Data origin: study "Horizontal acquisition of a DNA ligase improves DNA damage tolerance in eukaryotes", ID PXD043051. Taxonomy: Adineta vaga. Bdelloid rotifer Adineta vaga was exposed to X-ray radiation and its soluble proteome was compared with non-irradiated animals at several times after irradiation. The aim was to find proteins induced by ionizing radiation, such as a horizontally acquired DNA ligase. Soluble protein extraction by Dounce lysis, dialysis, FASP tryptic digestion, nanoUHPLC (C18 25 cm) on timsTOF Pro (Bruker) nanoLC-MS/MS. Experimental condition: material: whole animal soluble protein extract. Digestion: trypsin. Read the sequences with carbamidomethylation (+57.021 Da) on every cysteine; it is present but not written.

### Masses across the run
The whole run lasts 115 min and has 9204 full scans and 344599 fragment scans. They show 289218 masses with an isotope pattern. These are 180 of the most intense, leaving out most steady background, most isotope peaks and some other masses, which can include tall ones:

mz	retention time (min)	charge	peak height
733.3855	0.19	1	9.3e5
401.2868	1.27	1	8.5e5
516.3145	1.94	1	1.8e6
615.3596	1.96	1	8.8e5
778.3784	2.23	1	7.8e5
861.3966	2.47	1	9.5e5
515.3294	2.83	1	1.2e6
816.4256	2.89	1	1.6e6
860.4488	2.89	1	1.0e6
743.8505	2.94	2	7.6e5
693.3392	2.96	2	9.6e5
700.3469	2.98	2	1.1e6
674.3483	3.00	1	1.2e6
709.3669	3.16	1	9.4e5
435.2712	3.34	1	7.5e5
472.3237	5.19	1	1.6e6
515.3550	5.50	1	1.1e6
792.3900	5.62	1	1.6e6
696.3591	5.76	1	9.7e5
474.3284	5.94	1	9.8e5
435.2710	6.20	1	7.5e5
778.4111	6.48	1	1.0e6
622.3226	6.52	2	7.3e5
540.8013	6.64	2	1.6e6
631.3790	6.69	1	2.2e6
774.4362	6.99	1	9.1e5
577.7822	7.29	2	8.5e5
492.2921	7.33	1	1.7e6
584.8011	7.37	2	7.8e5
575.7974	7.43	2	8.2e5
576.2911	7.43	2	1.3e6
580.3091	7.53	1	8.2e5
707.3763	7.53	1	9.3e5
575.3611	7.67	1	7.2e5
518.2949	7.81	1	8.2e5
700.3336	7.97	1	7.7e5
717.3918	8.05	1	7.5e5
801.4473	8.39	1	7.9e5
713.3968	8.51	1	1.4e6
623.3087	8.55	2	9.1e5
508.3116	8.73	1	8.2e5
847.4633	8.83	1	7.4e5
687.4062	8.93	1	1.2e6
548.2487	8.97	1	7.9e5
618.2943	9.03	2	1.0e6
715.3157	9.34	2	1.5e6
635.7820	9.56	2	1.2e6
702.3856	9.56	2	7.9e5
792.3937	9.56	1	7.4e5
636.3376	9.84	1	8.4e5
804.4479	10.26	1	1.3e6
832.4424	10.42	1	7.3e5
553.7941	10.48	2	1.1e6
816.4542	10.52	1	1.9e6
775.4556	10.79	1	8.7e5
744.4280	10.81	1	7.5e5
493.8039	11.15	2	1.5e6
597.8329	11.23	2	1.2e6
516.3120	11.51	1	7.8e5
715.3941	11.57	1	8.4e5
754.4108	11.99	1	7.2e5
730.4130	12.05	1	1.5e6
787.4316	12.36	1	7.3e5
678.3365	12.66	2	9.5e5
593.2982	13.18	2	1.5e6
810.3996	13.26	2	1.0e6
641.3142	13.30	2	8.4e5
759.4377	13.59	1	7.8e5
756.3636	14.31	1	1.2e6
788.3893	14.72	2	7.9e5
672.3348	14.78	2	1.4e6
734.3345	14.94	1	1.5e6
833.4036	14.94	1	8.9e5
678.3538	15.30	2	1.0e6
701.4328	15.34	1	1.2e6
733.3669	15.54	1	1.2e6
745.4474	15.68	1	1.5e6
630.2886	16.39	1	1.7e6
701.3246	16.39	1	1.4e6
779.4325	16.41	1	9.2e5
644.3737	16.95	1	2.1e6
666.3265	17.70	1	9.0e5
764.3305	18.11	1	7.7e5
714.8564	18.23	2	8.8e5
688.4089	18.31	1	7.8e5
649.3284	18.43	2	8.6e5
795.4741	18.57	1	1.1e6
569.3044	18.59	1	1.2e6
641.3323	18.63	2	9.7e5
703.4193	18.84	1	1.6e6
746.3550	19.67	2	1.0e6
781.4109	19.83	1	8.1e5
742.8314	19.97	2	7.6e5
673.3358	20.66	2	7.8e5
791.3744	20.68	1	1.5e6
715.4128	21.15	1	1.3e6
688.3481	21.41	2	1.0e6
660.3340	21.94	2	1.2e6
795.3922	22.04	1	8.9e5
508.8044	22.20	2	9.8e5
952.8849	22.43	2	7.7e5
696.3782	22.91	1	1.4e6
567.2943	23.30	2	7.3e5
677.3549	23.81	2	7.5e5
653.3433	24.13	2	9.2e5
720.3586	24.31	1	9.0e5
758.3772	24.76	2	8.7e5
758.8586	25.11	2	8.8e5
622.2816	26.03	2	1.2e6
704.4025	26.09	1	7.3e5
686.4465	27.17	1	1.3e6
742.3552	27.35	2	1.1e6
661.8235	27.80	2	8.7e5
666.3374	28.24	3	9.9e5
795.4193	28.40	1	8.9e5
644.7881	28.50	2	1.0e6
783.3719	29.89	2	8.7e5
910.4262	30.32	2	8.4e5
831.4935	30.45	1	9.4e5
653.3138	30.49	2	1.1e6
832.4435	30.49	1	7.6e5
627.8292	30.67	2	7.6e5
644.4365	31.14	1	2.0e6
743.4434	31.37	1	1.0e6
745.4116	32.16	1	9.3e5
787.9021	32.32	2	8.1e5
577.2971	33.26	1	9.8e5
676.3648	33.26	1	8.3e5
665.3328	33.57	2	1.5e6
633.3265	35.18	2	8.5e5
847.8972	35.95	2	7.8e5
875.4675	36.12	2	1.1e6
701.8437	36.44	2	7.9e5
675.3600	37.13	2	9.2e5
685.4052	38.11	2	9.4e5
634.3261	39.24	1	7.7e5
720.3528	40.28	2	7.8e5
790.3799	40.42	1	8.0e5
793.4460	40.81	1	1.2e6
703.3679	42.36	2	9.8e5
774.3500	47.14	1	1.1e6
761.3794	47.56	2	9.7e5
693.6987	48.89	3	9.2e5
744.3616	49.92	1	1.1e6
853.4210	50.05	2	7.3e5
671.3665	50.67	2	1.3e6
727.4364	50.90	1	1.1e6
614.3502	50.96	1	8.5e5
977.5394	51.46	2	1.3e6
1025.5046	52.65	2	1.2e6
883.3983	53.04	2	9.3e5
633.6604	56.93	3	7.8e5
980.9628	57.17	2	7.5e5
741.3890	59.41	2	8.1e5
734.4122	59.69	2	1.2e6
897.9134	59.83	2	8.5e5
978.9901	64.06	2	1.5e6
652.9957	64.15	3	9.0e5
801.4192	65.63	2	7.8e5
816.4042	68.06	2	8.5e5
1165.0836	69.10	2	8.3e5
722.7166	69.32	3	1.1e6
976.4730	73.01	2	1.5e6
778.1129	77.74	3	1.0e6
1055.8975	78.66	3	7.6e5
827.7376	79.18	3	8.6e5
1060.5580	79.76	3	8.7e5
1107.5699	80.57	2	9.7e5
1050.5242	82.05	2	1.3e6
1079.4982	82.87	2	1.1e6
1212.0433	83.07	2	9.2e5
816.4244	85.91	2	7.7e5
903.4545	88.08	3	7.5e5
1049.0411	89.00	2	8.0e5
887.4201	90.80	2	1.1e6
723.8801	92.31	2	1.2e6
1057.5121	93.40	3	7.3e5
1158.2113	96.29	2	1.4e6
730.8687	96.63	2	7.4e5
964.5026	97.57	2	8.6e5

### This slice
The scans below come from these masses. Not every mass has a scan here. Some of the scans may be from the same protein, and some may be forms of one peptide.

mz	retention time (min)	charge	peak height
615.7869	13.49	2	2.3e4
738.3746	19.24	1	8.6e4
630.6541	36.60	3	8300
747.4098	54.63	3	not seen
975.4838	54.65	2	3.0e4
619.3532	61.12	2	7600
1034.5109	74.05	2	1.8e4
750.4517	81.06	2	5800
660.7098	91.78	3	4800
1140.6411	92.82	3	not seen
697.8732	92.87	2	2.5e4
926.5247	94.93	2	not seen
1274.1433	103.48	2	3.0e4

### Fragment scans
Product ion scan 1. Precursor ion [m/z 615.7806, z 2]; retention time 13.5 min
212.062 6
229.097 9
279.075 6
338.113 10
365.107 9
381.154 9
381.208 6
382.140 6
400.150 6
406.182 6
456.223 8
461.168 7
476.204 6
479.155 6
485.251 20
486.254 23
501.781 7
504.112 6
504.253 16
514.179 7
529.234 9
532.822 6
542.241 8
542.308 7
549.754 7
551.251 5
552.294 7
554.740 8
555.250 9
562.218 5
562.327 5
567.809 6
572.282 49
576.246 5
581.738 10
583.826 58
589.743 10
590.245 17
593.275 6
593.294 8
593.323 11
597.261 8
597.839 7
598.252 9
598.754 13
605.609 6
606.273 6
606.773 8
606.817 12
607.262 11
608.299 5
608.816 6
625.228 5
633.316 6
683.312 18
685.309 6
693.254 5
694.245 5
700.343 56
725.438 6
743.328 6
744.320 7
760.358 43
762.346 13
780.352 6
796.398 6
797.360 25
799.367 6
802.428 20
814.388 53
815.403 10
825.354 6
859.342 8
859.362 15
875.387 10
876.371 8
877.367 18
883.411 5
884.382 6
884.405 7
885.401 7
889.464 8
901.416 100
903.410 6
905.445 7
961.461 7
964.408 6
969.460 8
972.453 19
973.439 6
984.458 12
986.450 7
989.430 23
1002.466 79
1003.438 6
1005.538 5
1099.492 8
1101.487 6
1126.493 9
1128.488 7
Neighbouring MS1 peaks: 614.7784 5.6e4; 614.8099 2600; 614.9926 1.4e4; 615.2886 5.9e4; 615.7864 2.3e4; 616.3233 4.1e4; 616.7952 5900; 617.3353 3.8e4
What each peak is: 485.251 is y3, 572.282 is y4, 700.343 is y5, 814.388 is y6, 901.416 is y7, 1002.466 is y8, 229.097 is b2, 555.250 is y4-NH3, 683.312 is y5-NH3, 797.360 is y6-NH3, 883.411 is y7-H2O, 884.382 is y7-NH3, 984.458 is y8-H2O, 1099.492 is y9-NH3, 549.754 is y9-H2O++, 400.150 is b4-NH3, 606.773 is precursor-H2O++, 607.262 is precursor-NH3++
Peptide call: NNTSNQSYFR
Match confidence: 99%
From: Vesicle tethering protein Uso1/P115-like head domain-containing protein (EDS130_LOCUS9919, A0A813ZWC0, Adineta ricciae)

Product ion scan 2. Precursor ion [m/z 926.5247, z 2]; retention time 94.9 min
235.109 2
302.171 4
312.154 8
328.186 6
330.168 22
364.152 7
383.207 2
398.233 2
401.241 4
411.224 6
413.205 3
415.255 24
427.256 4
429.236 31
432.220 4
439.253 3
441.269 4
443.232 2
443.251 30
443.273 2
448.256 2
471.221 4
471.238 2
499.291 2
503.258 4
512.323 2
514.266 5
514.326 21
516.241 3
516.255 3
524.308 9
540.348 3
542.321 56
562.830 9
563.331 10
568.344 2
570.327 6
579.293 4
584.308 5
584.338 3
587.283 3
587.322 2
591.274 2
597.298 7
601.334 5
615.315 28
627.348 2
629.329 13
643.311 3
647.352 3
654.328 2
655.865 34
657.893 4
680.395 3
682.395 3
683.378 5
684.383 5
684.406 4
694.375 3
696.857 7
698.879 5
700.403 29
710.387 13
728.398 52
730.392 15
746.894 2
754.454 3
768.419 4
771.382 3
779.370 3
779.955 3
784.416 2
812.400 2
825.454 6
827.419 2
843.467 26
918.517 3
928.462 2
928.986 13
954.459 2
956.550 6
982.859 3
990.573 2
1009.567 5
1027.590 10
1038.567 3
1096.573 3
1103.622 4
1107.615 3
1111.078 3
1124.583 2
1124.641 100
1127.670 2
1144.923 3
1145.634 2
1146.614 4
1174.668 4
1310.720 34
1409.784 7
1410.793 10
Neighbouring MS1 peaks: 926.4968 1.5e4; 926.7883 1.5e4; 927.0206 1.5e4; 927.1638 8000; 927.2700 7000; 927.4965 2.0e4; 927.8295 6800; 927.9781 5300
What each peak is: 432.220 is y3, 503.258 is y4, 730.392 is y6, 843.467 is y7, 956.550 is y8, 1027.590 is y9, 1124.641 is y10, 562.830 is y10++, 1310.720 is y11, 655.865 is y11++, 1409.784 is y12, 330.168 is b3, 443.251 is b4, 542.321 is b5, 728.398 is b6, 825.454 is b7, 1009.567 is b9, 1107.615 is y10-NH3, 647.352 is y11-NH3++, 312.154 is b3-H2O, 524.308 is b5-H2O, 710.387 is b6-H2O, 302.171 is a3, 415.255 is a4, 514.326 is a5, 700.403 is a6, 328.186 is int DIV, 383.207 is int VWP, 429.236 is int TDIV, 514.266 is int DIVW, 563.331 is y10++ 13C, 1410.793 is y12 13C
Peptide call: LTDIVWPAILNLAQER
Match confidence: 99%
From: Bifunctional coenzyme A synthase (IZO911_LOCUS19261, A0A818PNA9, Adineta steineri)

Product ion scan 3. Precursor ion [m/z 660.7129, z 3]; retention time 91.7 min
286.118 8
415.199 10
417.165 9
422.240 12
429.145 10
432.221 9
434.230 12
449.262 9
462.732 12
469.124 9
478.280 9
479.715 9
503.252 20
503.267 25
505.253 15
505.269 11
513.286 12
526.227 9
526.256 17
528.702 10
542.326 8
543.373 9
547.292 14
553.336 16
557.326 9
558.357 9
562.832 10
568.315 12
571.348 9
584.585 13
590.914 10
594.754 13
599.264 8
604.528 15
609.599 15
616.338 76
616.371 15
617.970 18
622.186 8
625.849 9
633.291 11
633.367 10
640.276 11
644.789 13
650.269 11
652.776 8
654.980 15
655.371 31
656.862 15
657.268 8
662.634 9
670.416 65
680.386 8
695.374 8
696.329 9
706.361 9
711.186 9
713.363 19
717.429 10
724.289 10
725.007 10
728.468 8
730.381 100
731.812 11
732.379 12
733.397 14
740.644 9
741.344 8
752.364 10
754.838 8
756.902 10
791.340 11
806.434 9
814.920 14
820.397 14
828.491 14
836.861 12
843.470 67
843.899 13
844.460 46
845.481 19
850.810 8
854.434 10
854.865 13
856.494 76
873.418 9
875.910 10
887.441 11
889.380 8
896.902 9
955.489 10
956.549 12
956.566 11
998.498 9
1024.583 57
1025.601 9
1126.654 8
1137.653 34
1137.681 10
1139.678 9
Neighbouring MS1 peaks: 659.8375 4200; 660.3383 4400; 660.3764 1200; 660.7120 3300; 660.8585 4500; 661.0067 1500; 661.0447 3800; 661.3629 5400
Relative to scan 2, this peptide measures about 128.08 Da heavier. Shared peaks include that scan's y3, y4, y6, y7, y8 and y10++. Shifted by that mass: scan 2's b5 to 670.416 (b6 here), b6 to 856.494 (b7 here), b9 to 1137.653 (b10 here).
What each peak is: 432.221 is y3, 503.252 is y4, 616.338 is y5, 730.381 is y6, 843.470 is y7, 422.240 is y7++, 956.549 is y8, 562.832 is y10++, 571.348 is b5, 670.416 is b6, 856.494 is b7, 1024.583 is b9, 1137.653 is b10, 415.199 is y3-NH3, 713.363 is y6-NH3, 553.336 is b5-H2O
Peptide call: KLTDIVWPAILNLAQER
Match confidence: 99%
From: Bifunctional coenzyme A synthase (IZO911_LOCUS19261, A0A818PNA9, Adineta steineri)

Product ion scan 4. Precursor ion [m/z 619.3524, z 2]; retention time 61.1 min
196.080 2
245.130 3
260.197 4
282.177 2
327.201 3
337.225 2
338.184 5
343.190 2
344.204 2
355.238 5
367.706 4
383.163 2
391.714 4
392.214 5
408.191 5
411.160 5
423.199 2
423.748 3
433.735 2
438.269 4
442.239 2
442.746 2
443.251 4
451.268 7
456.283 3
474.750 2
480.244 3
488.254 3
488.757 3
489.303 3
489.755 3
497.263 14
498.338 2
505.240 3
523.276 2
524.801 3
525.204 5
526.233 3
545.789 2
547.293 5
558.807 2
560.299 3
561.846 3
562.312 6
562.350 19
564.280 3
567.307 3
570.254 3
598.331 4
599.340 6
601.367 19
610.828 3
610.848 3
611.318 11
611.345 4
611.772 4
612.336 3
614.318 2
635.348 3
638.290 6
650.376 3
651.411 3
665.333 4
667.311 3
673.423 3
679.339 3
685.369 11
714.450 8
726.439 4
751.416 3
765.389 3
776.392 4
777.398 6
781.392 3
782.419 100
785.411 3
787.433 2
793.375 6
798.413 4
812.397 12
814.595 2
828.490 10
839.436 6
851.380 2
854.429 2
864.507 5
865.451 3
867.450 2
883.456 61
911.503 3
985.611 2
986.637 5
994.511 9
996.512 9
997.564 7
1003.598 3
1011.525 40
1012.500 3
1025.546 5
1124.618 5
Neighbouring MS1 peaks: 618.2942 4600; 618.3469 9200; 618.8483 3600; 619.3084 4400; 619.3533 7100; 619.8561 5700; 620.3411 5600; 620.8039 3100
What each peak is: 338.184 is y2, 451.268 is y3, 598.331 is y4, 685.369 is y5, 343.190 is y5++, 782.419 is y6, 391.714 is y6++, 883.456 is y7, 442.239 is y7++, 1011.525 is y8, 1124.618 is y9, 355.238 is b3, 456.283 is b4, 787.433 is b7, 765.389 is y6-NH3, 865.451 is y7-H2O, 994.511 is y8-NH3, 497.263 is y8-H2O++, 337.225 is b3-H2O, 438.269 is b4-H2O, 610.828 is precursor-NH3++
Peptide call: LLQTPSFLYR
Match confidence: 50%
Competing matches: ILQTPSFLYR, 50%
The I/L forms fit the peaks equally well.
From: Derlin (EDS130_LOCUS29164, A0A815BQ87, Adineta ricciae)

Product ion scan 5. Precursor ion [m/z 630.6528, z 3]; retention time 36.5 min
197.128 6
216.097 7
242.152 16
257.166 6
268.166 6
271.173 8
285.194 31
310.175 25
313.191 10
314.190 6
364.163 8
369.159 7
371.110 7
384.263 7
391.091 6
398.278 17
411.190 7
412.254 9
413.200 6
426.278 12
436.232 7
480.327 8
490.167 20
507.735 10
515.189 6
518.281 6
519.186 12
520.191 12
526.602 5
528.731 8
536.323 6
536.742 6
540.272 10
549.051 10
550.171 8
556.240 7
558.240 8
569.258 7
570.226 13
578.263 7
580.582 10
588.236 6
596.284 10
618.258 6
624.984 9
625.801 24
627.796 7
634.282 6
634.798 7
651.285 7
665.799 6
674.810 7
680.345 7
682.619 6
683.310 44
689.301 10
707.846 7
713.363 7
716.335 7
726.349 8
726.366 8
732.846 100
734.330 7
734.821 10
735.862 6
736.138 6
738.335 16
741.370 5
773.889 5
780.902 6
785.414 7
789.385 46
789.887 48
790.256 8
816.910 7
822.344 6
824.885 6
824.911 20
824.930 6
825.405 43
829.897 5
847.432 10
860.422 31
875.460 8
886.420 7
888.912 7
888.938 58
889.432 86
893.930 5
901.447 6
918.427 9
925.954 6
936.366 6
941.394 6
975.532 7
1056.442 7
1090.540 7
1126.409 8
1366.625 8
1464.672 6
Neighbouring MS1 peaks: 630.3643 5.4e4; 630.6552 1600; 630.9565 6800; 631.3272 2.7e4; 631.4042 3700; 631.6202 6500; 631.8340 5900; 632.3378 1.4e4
What each peak is: nothing assigned
Peptide call: unknown

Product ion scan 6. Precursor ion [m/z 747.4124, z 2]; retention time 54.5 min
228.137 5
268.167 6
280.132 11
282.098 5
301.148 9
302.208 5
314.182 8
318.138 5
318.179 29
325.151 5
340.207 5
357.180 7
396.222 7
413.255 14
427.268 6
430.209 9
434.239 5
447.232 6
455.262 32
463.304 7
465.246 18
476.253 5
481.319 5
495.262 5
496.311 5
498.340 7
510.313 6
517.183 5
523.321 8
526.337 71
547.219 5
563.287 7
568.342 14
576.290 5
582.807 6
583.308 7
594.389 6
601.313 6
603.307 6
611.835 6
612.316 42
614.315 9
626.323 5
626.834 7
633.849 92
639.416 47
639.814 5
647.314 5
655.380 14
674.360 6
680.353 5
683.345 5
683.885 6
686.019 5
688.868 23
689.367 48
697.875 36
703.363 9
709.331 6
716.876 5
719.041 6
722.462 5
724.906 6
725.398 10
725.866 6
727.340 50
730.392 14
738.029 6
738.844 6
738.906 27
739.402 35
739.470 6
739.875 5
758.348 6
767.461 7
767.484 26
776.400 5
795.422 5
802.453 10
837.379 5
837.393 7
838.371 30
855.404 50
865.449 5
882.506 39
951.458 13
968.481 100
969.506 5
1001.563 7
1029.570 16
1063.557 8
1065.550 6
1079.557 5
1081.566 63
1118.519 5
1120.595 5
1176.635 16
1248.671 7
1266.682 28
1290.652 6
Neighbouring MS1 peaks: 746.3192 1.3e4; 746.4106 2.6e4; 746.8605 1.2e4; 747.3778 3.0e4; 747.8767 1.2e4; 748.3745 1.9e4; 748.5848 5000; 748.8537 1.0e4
What each peak is: 318.179 is y3, 465.246 is y4, 612.316 is y5, 727.340 is y6, 767.484 is b6, 882.506 is b7, 1029.570 is b8, 1176.635 is b9, 674.360 is b11++, 301.148 is y3-NH3, 447.232 is y4-H2O, 709.331 is y6-H2O, 738.906 is precursor-NH3++, 739.402 is precursor-NH3++ 13C
Peptide call: IRDLIRDFFNGK
Match confidence: 25%
From: Uncharacterized protein (OKA104_LOCUS28296, A0A819M5Y7, Adineta steineri), if the peptide is right

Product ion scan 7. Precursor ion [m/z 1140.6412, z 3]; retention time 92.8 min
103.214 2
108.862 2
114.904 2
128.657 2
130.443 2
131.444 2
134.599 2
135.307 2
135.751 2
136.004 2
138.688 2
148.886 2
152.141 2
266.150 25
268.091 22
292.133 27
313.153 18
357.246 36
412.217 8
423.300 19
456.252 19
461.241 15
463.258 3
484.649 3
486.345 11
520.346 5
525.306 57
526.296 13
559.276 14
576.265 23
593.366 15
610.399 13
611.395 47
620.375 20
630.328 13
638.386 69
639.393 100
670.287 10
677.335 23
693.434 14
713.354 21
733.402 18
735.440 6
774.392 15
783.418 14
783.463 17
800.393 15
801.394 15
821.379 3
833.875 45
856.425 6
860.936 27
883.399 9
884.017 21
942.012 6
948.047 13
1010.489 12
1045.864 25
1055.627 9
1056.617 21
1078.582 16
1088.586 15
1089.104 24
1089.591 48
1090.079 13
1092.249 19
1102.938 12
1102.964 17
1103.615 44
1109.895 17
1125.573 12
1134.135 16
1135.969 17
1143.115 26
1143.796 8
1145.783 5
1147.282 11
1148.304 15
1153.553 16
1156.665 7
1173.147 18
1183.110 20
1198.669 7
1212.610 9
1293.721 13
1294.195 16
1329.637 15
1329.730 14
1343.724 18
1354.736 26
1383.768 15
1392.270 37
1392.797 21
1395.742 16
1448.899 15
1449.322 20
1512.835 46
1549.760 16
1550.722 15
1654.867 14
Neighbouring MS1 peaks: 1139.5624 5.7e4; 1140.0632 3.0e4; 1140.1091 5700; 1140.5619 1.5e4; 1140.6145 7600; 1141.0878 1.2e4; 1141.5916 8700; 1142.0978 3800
What each peak is: nothing assigned
Peptide call: unidentified

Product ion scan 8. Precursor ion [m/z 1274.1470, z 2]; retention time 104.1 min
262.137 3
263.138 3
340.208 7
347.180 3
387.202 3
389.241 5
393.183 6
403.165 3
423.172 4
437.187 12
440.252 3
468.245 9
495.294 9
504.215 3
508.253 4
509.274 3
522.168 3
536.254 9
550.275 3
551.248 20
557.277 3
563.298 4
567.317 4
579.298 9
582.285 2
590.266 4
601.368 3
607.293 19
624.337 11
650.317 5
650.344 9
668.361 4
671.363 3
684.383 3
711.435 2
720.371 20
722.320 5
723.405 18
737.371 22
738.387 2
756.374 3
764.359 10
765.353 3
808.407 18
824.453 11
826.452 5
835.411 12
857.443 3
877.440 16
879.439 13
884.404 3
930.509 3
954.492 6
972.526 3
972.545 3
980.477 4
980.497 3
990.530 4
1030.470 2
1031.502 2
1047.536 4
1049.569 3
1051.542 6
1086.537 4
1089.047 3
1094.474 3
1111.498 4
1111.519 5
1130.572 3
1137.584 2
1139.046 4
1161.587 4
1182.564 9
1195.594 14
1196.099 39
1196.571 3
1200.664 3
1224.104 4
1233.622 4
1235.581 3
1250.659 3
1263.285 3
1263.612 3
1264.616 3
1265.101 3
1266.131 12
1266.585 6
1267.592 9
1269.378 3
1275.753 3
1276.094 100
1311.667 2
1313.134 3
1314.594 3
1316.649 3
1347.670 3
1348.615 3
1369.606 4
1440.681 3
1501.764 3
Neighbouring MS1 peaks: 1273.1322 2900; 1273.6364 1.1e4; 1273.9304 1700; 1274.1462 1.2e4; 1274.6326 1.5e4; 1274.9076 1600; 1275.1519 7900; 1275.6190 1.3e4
What each peak is: nothing assigned
Peptide call: no reliable match
Part of the spectrum fits: GVPQIEVTFDIDANGILNVSAMDK (2+, m/z 1273.65): 262.137 is y2, 393.183 is y3, 495.294 is b5, 551.248 is y5, 624.337 is b6, 650.317 is y6, 723.405 is b7, 764.359 is y7, 824.453 is b8, 877.440 is y8, 990.530 is y9, 1161.587 is y11

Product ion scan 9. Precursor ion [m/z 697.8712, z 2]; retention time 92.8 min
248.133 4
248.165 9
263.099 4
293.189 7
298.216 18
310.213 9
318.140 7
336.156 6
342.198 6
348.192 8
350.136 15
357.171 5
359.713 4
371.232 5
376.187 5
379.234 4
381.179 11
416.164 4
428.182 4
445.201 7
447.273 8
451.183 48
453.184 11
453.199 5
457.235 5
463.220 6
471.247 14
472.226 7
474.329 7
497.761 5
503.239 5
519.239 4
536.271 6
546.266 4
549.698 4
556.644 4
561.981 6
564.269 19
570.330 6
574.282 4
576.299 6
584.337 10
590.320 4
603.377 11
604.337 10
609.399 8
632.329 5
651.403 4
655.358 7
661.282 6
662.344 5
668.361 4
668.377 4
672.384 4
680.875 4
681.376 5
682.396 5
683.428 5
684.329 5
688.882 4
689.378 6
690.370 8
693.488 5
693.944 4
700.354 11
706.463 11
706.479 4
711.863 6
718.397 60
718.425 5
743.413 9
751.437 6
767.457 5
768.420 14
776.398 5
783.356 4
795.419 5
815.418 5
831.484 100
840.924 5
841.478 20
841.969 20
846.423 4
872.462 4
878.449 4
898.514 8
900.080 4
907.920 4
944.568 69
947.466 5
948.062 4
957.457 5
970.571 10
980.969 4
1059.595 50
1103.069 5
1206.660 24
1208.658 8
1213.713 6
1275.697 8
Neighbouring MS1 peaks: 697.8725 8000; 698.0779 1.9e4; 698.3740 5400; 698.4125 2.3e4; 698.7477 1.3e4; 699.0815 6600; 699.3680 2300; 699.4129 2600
What each peak is: nothing assigned
Peptide call: none found

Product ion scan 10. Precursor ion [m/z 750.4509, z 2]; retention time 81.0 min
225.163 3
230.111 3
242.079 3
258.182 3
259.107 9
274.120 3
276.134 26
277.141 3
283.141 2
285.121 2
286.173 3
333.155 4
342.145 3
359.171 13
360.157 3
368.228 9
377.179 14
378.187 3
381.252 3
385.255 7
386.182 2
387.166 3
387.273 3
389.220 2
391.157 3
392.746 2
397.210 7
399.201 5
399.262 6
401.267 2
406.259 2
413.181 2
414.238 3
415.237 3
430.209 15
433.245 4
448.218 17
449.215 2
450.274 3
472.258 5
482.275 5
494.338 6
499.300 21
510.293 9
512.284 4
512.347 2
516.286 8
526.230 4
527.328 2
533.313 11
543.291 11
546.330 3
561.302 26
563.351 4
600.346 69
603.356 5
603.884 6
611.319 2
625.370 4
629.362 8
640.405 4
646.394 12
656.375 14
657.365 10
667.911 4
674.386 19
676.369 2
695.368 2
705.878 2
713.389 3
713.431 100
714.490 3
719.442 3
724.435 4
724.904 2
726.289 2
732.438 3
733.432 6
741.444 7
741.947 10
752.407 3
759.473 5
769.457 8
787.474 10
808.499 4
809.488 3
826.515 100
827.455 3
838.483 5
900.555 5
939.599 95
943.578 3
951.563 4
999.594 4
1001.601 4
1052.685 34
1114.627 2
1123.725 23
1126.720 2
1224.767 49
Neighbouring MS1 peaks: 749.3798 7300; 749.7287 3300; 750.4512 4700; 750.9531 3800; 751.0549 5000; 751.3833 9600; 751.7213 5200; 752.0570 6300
What each peak is: 385.255 is y3, 499.300 is y4, 600.346 is y5, 713.431 is y6, 826.515 is y7, 939.599 is y8, 1052.685 is y9, 1123.725 is y10, 1224.767 is y11, 276.134 is b2, 377.179 is b3, 448.218 is b4, 561.302 is b5, 674.386 is b6, 787.474 is b7, 900.555 is b8, 1001.601 is b9, 368.228 is y3-NH3, 482.275 is y4-NH3, 808.499 is y7-H2O, 809.488 is y7-NH3, 603.884 is y11-H2O++, 667.911 is y12-H2O++, 259.107 is b2-NH3, 359.171 is b3-H2O, 360.157 is b3-NH3, 430.209 is b4-H2O, 543.291 is b5-H2O, 656.375 is b6-H2O, 657.365 is b6-NH3, 769.457 is b7-H2O, 646.394 is a6, 759.473 is a7, 741.444 is precursor-H2O++, 230.111 is int QT, 286.173 is int TAL, 399.262 is int TALL, 414.238 is int QTAL, 741.947 is precursor-H2O++ 13C
Peptide call: FQTALLLITNPIR
Match confidence: 99%
From: Bifunctional coenzyme A synthase (IZO911_LOCUS19261, A0A818PNA9, Adineta steineri)

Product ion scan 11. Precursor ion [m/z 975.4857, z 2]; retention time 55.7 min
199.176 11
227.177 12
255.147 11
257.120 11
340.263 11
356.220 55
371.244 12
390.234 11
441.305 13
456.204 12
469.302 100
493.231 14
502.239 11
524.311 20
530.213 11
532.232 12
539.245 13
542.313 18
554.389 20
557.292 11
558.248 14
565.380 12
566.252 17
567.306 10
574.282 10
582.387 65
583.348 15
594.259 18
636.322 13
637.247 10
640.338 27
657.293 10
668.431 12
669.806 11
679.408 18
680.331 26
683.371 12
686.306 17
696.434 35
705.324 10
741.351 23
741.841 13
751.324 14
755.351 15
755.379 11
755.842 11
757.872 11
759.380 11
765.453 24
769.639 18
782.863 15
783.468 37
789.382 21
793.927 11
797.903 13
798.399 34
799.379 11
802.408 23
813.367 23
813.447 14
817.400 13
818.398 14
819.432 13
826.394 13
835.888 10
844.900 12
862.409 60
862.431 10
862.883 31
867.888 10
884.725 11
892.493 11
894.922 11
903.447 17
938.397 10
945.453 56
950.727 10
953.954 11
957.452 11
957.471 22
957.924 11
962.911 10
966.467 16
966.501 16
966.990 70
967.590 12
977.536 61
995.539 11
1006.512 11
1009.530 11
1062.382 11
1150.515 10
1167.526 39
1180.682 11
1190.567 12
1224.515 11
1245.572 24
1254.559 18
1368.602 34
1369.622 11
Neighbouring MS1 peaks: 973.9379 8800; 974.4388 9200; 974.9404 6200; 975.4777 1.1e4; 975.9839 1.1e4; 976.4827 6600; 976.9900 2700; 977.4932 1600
What each peak is: 640.338 is y5, 755.379 is y6, 826.394 is y7, 1167.526 is y10, 1254.559 is y11, 1368.602 is y12, 741.351 is y13++, 797.903 is y14++, 862.409 is y15++, 227.177 is b2, 356.220 is b3, 469.302 is b4, 582.387 is b5, 696.434 is b6, 783.468 is b7, 995.539 is b9, 1150.515 is y10-NH3, 789.382 is y14-NH3++, 679.408 is b6-NH3, 765.453 is b7-H2O, 977.536 is b9-H2O, 441.305 is a4, 554.389 is a5, 668.431 is a6, 966.501 is precursor-H2O++, 966.990 is precursor-NH3++
Peptide call: ILELLNSPDEADHDQIK
Match confidence: 90%
From: Proteasome activator Blm10 mid region domain-containing protein (XAT740_LOCUS52593, A0A816DFH0, Adineta ricciae)

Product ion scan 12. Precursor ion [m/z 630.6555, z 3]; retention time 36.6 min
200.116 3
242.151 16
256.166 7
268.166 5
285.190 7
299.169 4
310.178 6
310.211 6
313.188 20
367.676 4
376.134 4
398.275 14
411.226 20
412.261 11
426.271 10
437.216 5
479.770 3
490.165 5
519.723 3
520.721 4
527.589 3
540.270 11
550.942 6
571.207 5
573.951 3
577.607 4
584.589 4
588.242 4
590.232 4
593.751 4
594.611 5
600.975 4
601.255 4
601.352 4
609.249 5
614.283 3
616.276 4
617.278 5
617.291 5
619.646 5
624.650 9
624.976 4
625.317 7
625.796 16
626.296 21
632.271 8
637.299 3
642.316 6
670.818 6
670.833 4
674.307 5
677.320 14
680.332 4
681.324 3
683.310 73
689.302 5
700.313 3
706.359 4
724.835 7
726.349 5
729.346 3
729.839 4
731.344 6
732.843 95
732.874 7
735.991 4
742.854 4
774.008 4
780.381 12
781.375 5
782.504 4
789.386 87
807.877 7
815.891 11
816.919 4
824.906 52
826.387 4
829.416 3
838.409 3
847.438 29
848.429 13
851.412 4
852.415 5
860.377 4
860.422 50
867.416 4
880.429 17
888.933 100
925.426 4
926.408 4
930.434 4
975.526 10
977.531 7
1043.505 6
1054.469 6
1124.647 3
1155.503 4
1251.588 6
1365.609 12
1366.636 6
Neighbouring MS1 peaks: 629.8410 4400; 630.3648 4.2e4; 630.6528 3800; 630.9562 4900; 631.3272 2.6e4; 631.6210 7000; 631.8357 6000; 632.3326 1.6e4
What each peak is: nothing assigned
Peptide call: none found

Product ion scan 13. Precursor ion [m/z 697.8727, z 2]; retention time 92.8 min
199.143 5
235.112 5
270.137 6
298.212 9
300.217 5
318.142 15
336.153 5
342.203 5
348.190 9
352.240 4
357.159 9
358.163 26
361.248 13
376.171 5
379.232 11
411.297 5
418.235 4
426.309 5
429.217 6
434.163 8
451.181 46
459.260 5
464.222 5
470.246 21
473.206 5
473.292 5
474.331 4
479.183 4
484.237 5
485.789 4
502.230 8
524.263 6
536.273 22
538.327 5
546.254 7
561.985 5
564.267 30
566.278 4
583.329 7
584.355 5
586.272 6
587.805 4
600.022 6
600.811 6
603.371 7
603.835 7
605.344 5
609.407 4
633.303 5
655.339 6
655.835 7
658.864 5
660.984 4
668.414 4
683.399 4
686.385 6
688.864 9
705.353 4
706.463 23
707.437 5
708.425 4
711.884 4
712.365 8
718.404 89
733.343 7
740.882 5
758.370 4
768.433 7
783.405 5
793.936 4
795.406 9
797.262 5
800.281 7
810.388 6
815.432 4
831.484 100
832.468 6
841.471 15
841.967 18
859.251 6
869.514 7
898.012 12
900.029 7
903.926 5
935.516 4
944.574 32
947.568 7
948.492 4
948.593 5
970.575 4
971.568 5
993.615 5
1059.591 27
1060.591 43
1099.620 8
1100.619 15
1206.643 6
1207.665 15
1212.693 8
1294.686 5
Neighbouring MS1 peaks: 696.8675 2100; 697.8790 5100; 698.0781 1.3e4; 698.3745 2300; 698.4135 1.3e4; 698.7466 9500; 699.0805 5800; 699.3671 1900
What each peak is: nothing assigned
Peptide call: none found

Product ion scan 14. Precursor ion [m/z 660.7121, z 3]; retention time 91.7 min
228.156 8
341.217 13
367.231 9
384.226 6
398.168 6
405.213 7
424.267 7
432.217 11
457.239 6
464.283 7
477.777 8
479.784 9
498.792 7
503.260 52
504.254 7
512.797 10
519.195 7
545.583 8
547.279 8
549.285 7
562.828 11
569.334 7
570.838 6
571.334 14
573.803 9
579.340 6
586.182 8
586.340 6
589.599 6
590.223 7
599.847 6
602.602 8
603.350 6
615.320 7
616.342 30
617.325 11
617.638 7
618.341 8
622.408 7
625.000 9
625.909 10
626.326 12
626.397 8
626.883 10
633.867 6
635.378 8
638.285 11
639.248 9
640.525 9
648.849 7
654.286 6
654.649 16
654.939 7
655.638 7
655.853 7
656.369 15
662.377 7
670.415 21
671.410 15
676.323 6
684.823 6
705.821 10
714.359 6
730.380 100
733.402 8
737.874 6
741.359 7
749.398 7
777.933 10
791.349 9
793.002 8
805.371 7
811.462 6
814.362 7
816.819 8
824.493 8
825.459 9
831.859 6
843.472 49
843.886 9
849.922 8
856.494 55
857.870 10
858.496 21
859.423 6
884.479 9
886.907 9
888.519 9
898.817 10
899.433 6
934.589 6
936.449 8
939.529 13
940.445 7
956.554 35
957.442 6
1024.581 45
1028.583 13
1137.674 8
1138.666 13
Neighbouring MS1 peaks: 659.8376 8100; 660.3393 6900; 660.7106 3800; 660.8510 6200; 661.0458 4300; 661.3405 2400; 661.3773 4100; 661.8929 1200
The same precursor as scan 3 and at about the same time. Recurring here: that scan's b10, y3, y4, y5, y6, y7, y8 and y10++.
What each peak is: 432.217 is y3, 503.260 is y4, 616.342 is y5, 730.380 is y6, 843.472 is y7, 956.554 is y8, 562.828 is y10++, 655.853 is y11++, 571.334 is b5, 670.415 is b6, 856.494 is b7, 1024.581 is b9, 512.797 is b9++, 1137.674 is b10, 569.334 is b10++, 825.459 is y7-H2O, 939.529 is y8-NH3, 341.217 is int ILN
Peptide call: KLTDIVWPAILNLAQER
Match confidence: 99%
From: Bifunctional coenzyme A synthase (IZO911_LOCUS19261, A0A818PNA9, Adineta steineri)

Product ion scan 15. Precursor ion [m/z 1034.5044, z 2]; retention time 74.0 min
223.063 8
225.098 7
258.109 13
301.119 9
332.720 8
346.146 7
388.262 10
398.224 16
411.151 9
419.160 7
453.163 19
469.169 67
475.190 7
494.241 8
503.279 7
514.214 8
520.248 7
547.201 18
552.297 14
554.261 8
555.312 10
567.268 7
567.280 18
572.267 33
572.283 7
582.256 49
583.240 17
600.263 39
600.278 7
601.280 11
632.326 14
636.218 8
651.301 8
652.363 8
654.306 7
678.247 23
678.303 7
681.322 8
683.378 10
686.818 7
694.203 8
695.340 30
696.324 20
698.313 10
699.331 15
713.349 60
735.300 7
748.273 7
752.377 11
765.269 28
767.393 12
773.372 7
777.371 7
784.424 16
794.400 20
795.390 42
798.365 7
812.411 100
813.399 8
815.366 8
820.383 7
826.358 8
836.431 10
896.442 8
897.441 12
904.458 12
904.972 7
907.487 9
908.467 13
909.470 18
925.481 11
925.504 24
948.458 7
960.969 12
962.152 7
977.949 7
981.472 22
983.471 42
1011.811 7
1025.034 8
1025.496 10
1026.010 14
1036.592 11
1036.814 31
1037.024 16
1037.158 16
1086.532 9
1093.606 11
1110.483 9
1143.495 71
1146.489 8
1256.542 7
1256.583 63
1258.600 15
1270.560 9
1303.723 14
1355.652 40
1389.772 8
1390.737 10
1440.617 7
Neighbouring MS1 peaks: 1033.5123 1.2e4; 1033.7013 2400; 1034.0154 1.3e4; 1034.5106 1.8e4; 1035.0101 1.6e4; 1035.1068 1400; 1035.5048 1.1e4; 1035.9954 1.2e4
What each peak is: 388.262 is y3, 503.279 is y4, 632.326 is y5, 795.390 is y6, 896.442 is y7, 983.471 is y8, 1143.495 is y9, 1256.583 is y10, 1355.652 is y11, 258.109 is b2, 600.263 is b5, 713.349 is b6, 812.411 is b7, 925.504 is b8, 777.371 is y6-H2O, 897.441 is y15-NH3++, 960.969 is y16-H2O++, 469.169 is b4-H2O, 582.256 is b5-H2O, 583.240 is b5-NH3, 695.340 is b6-H2O, 696.324 is b6-NH3, 794.400 is b7-H2O, 907.487 is b8-H2O, 908.467 is b8-NH3, 572.267 is a5, 784.424 is a7, 1025.496 is precursor-H2O++
Peptide call: EQNDLLVLCSTYEDQLK
Match confidence: 99%
From: Vesicle tethering protein Uso1/P115-like head domain-containing protein (EDS130_LOCUS9919, A0A813ZWC0, Adineta ricciae)

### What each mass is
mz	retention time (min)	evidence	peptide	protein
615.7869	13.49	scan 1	NNTSNQSYFR	Vesicle tethering protein Uso1/P115-like head domain-containing protein (A0A813ZWC0)
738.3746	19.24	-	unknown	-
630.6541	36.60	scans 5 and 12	unknown	-
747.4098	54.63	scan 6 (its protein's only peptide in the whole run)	IRDLIRDFFNGK (only a guess)	Uncharacterized protein (A0A819M5Y7), if the peptide is right (rests on one peptide)
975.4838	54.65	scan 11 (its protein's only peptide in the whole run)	ILELLNSPDEADHDQIK	Proteasome activator Blm10 mid region domain-containing protein (A0A816DFH0) (rests on one peptide)
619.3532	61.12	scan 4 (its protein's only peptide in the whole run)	LLQTPSFLYR (I or L uncertain)	Derlin (A0A815BQ87) (rests on one peptide)
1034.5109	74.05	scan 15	EQNDLLVLCSTYEDQLK	Vesicle tethering protein Uso1/P115-like head domain-containing protein (A0A813ZWC0)
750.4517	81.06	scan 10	FQTALLLITNPIR	Bifunctional coenzyme A synthase (A0A818PNA9)
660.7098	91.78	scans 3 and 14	KLTDIVWPAILNLAQER	Bifunctional coenzyme A synthase (A0A818PNA9)
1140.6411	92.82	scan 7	unknown	-
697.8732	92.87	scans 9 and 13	unknown	-
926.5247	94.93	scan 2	LTDIVWPAILNLAQER	Bifunctional coenzyme A synthase (A0A818PNA9)
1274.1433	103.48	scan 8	unknown	-

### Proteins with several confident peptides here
- Scans 1 and 15: 2 peptides of Vesicle tethering protein Uso1/P115-like head domain-containing protein (EDS130_LOCUS9919, A0A813ZWC0, Adineta ricciae). These scans cover residues 248-257 and 867-883 of its 907 residues.
- Scans 2, 3, 10 and 14: 3 peptides of Bifunctional coenzyme A synthase (IZO911_LOCUS19261, A0A818PNA9, Adineta steineri). These scans cover residues 9-21 and 421-437 of its 543 residues.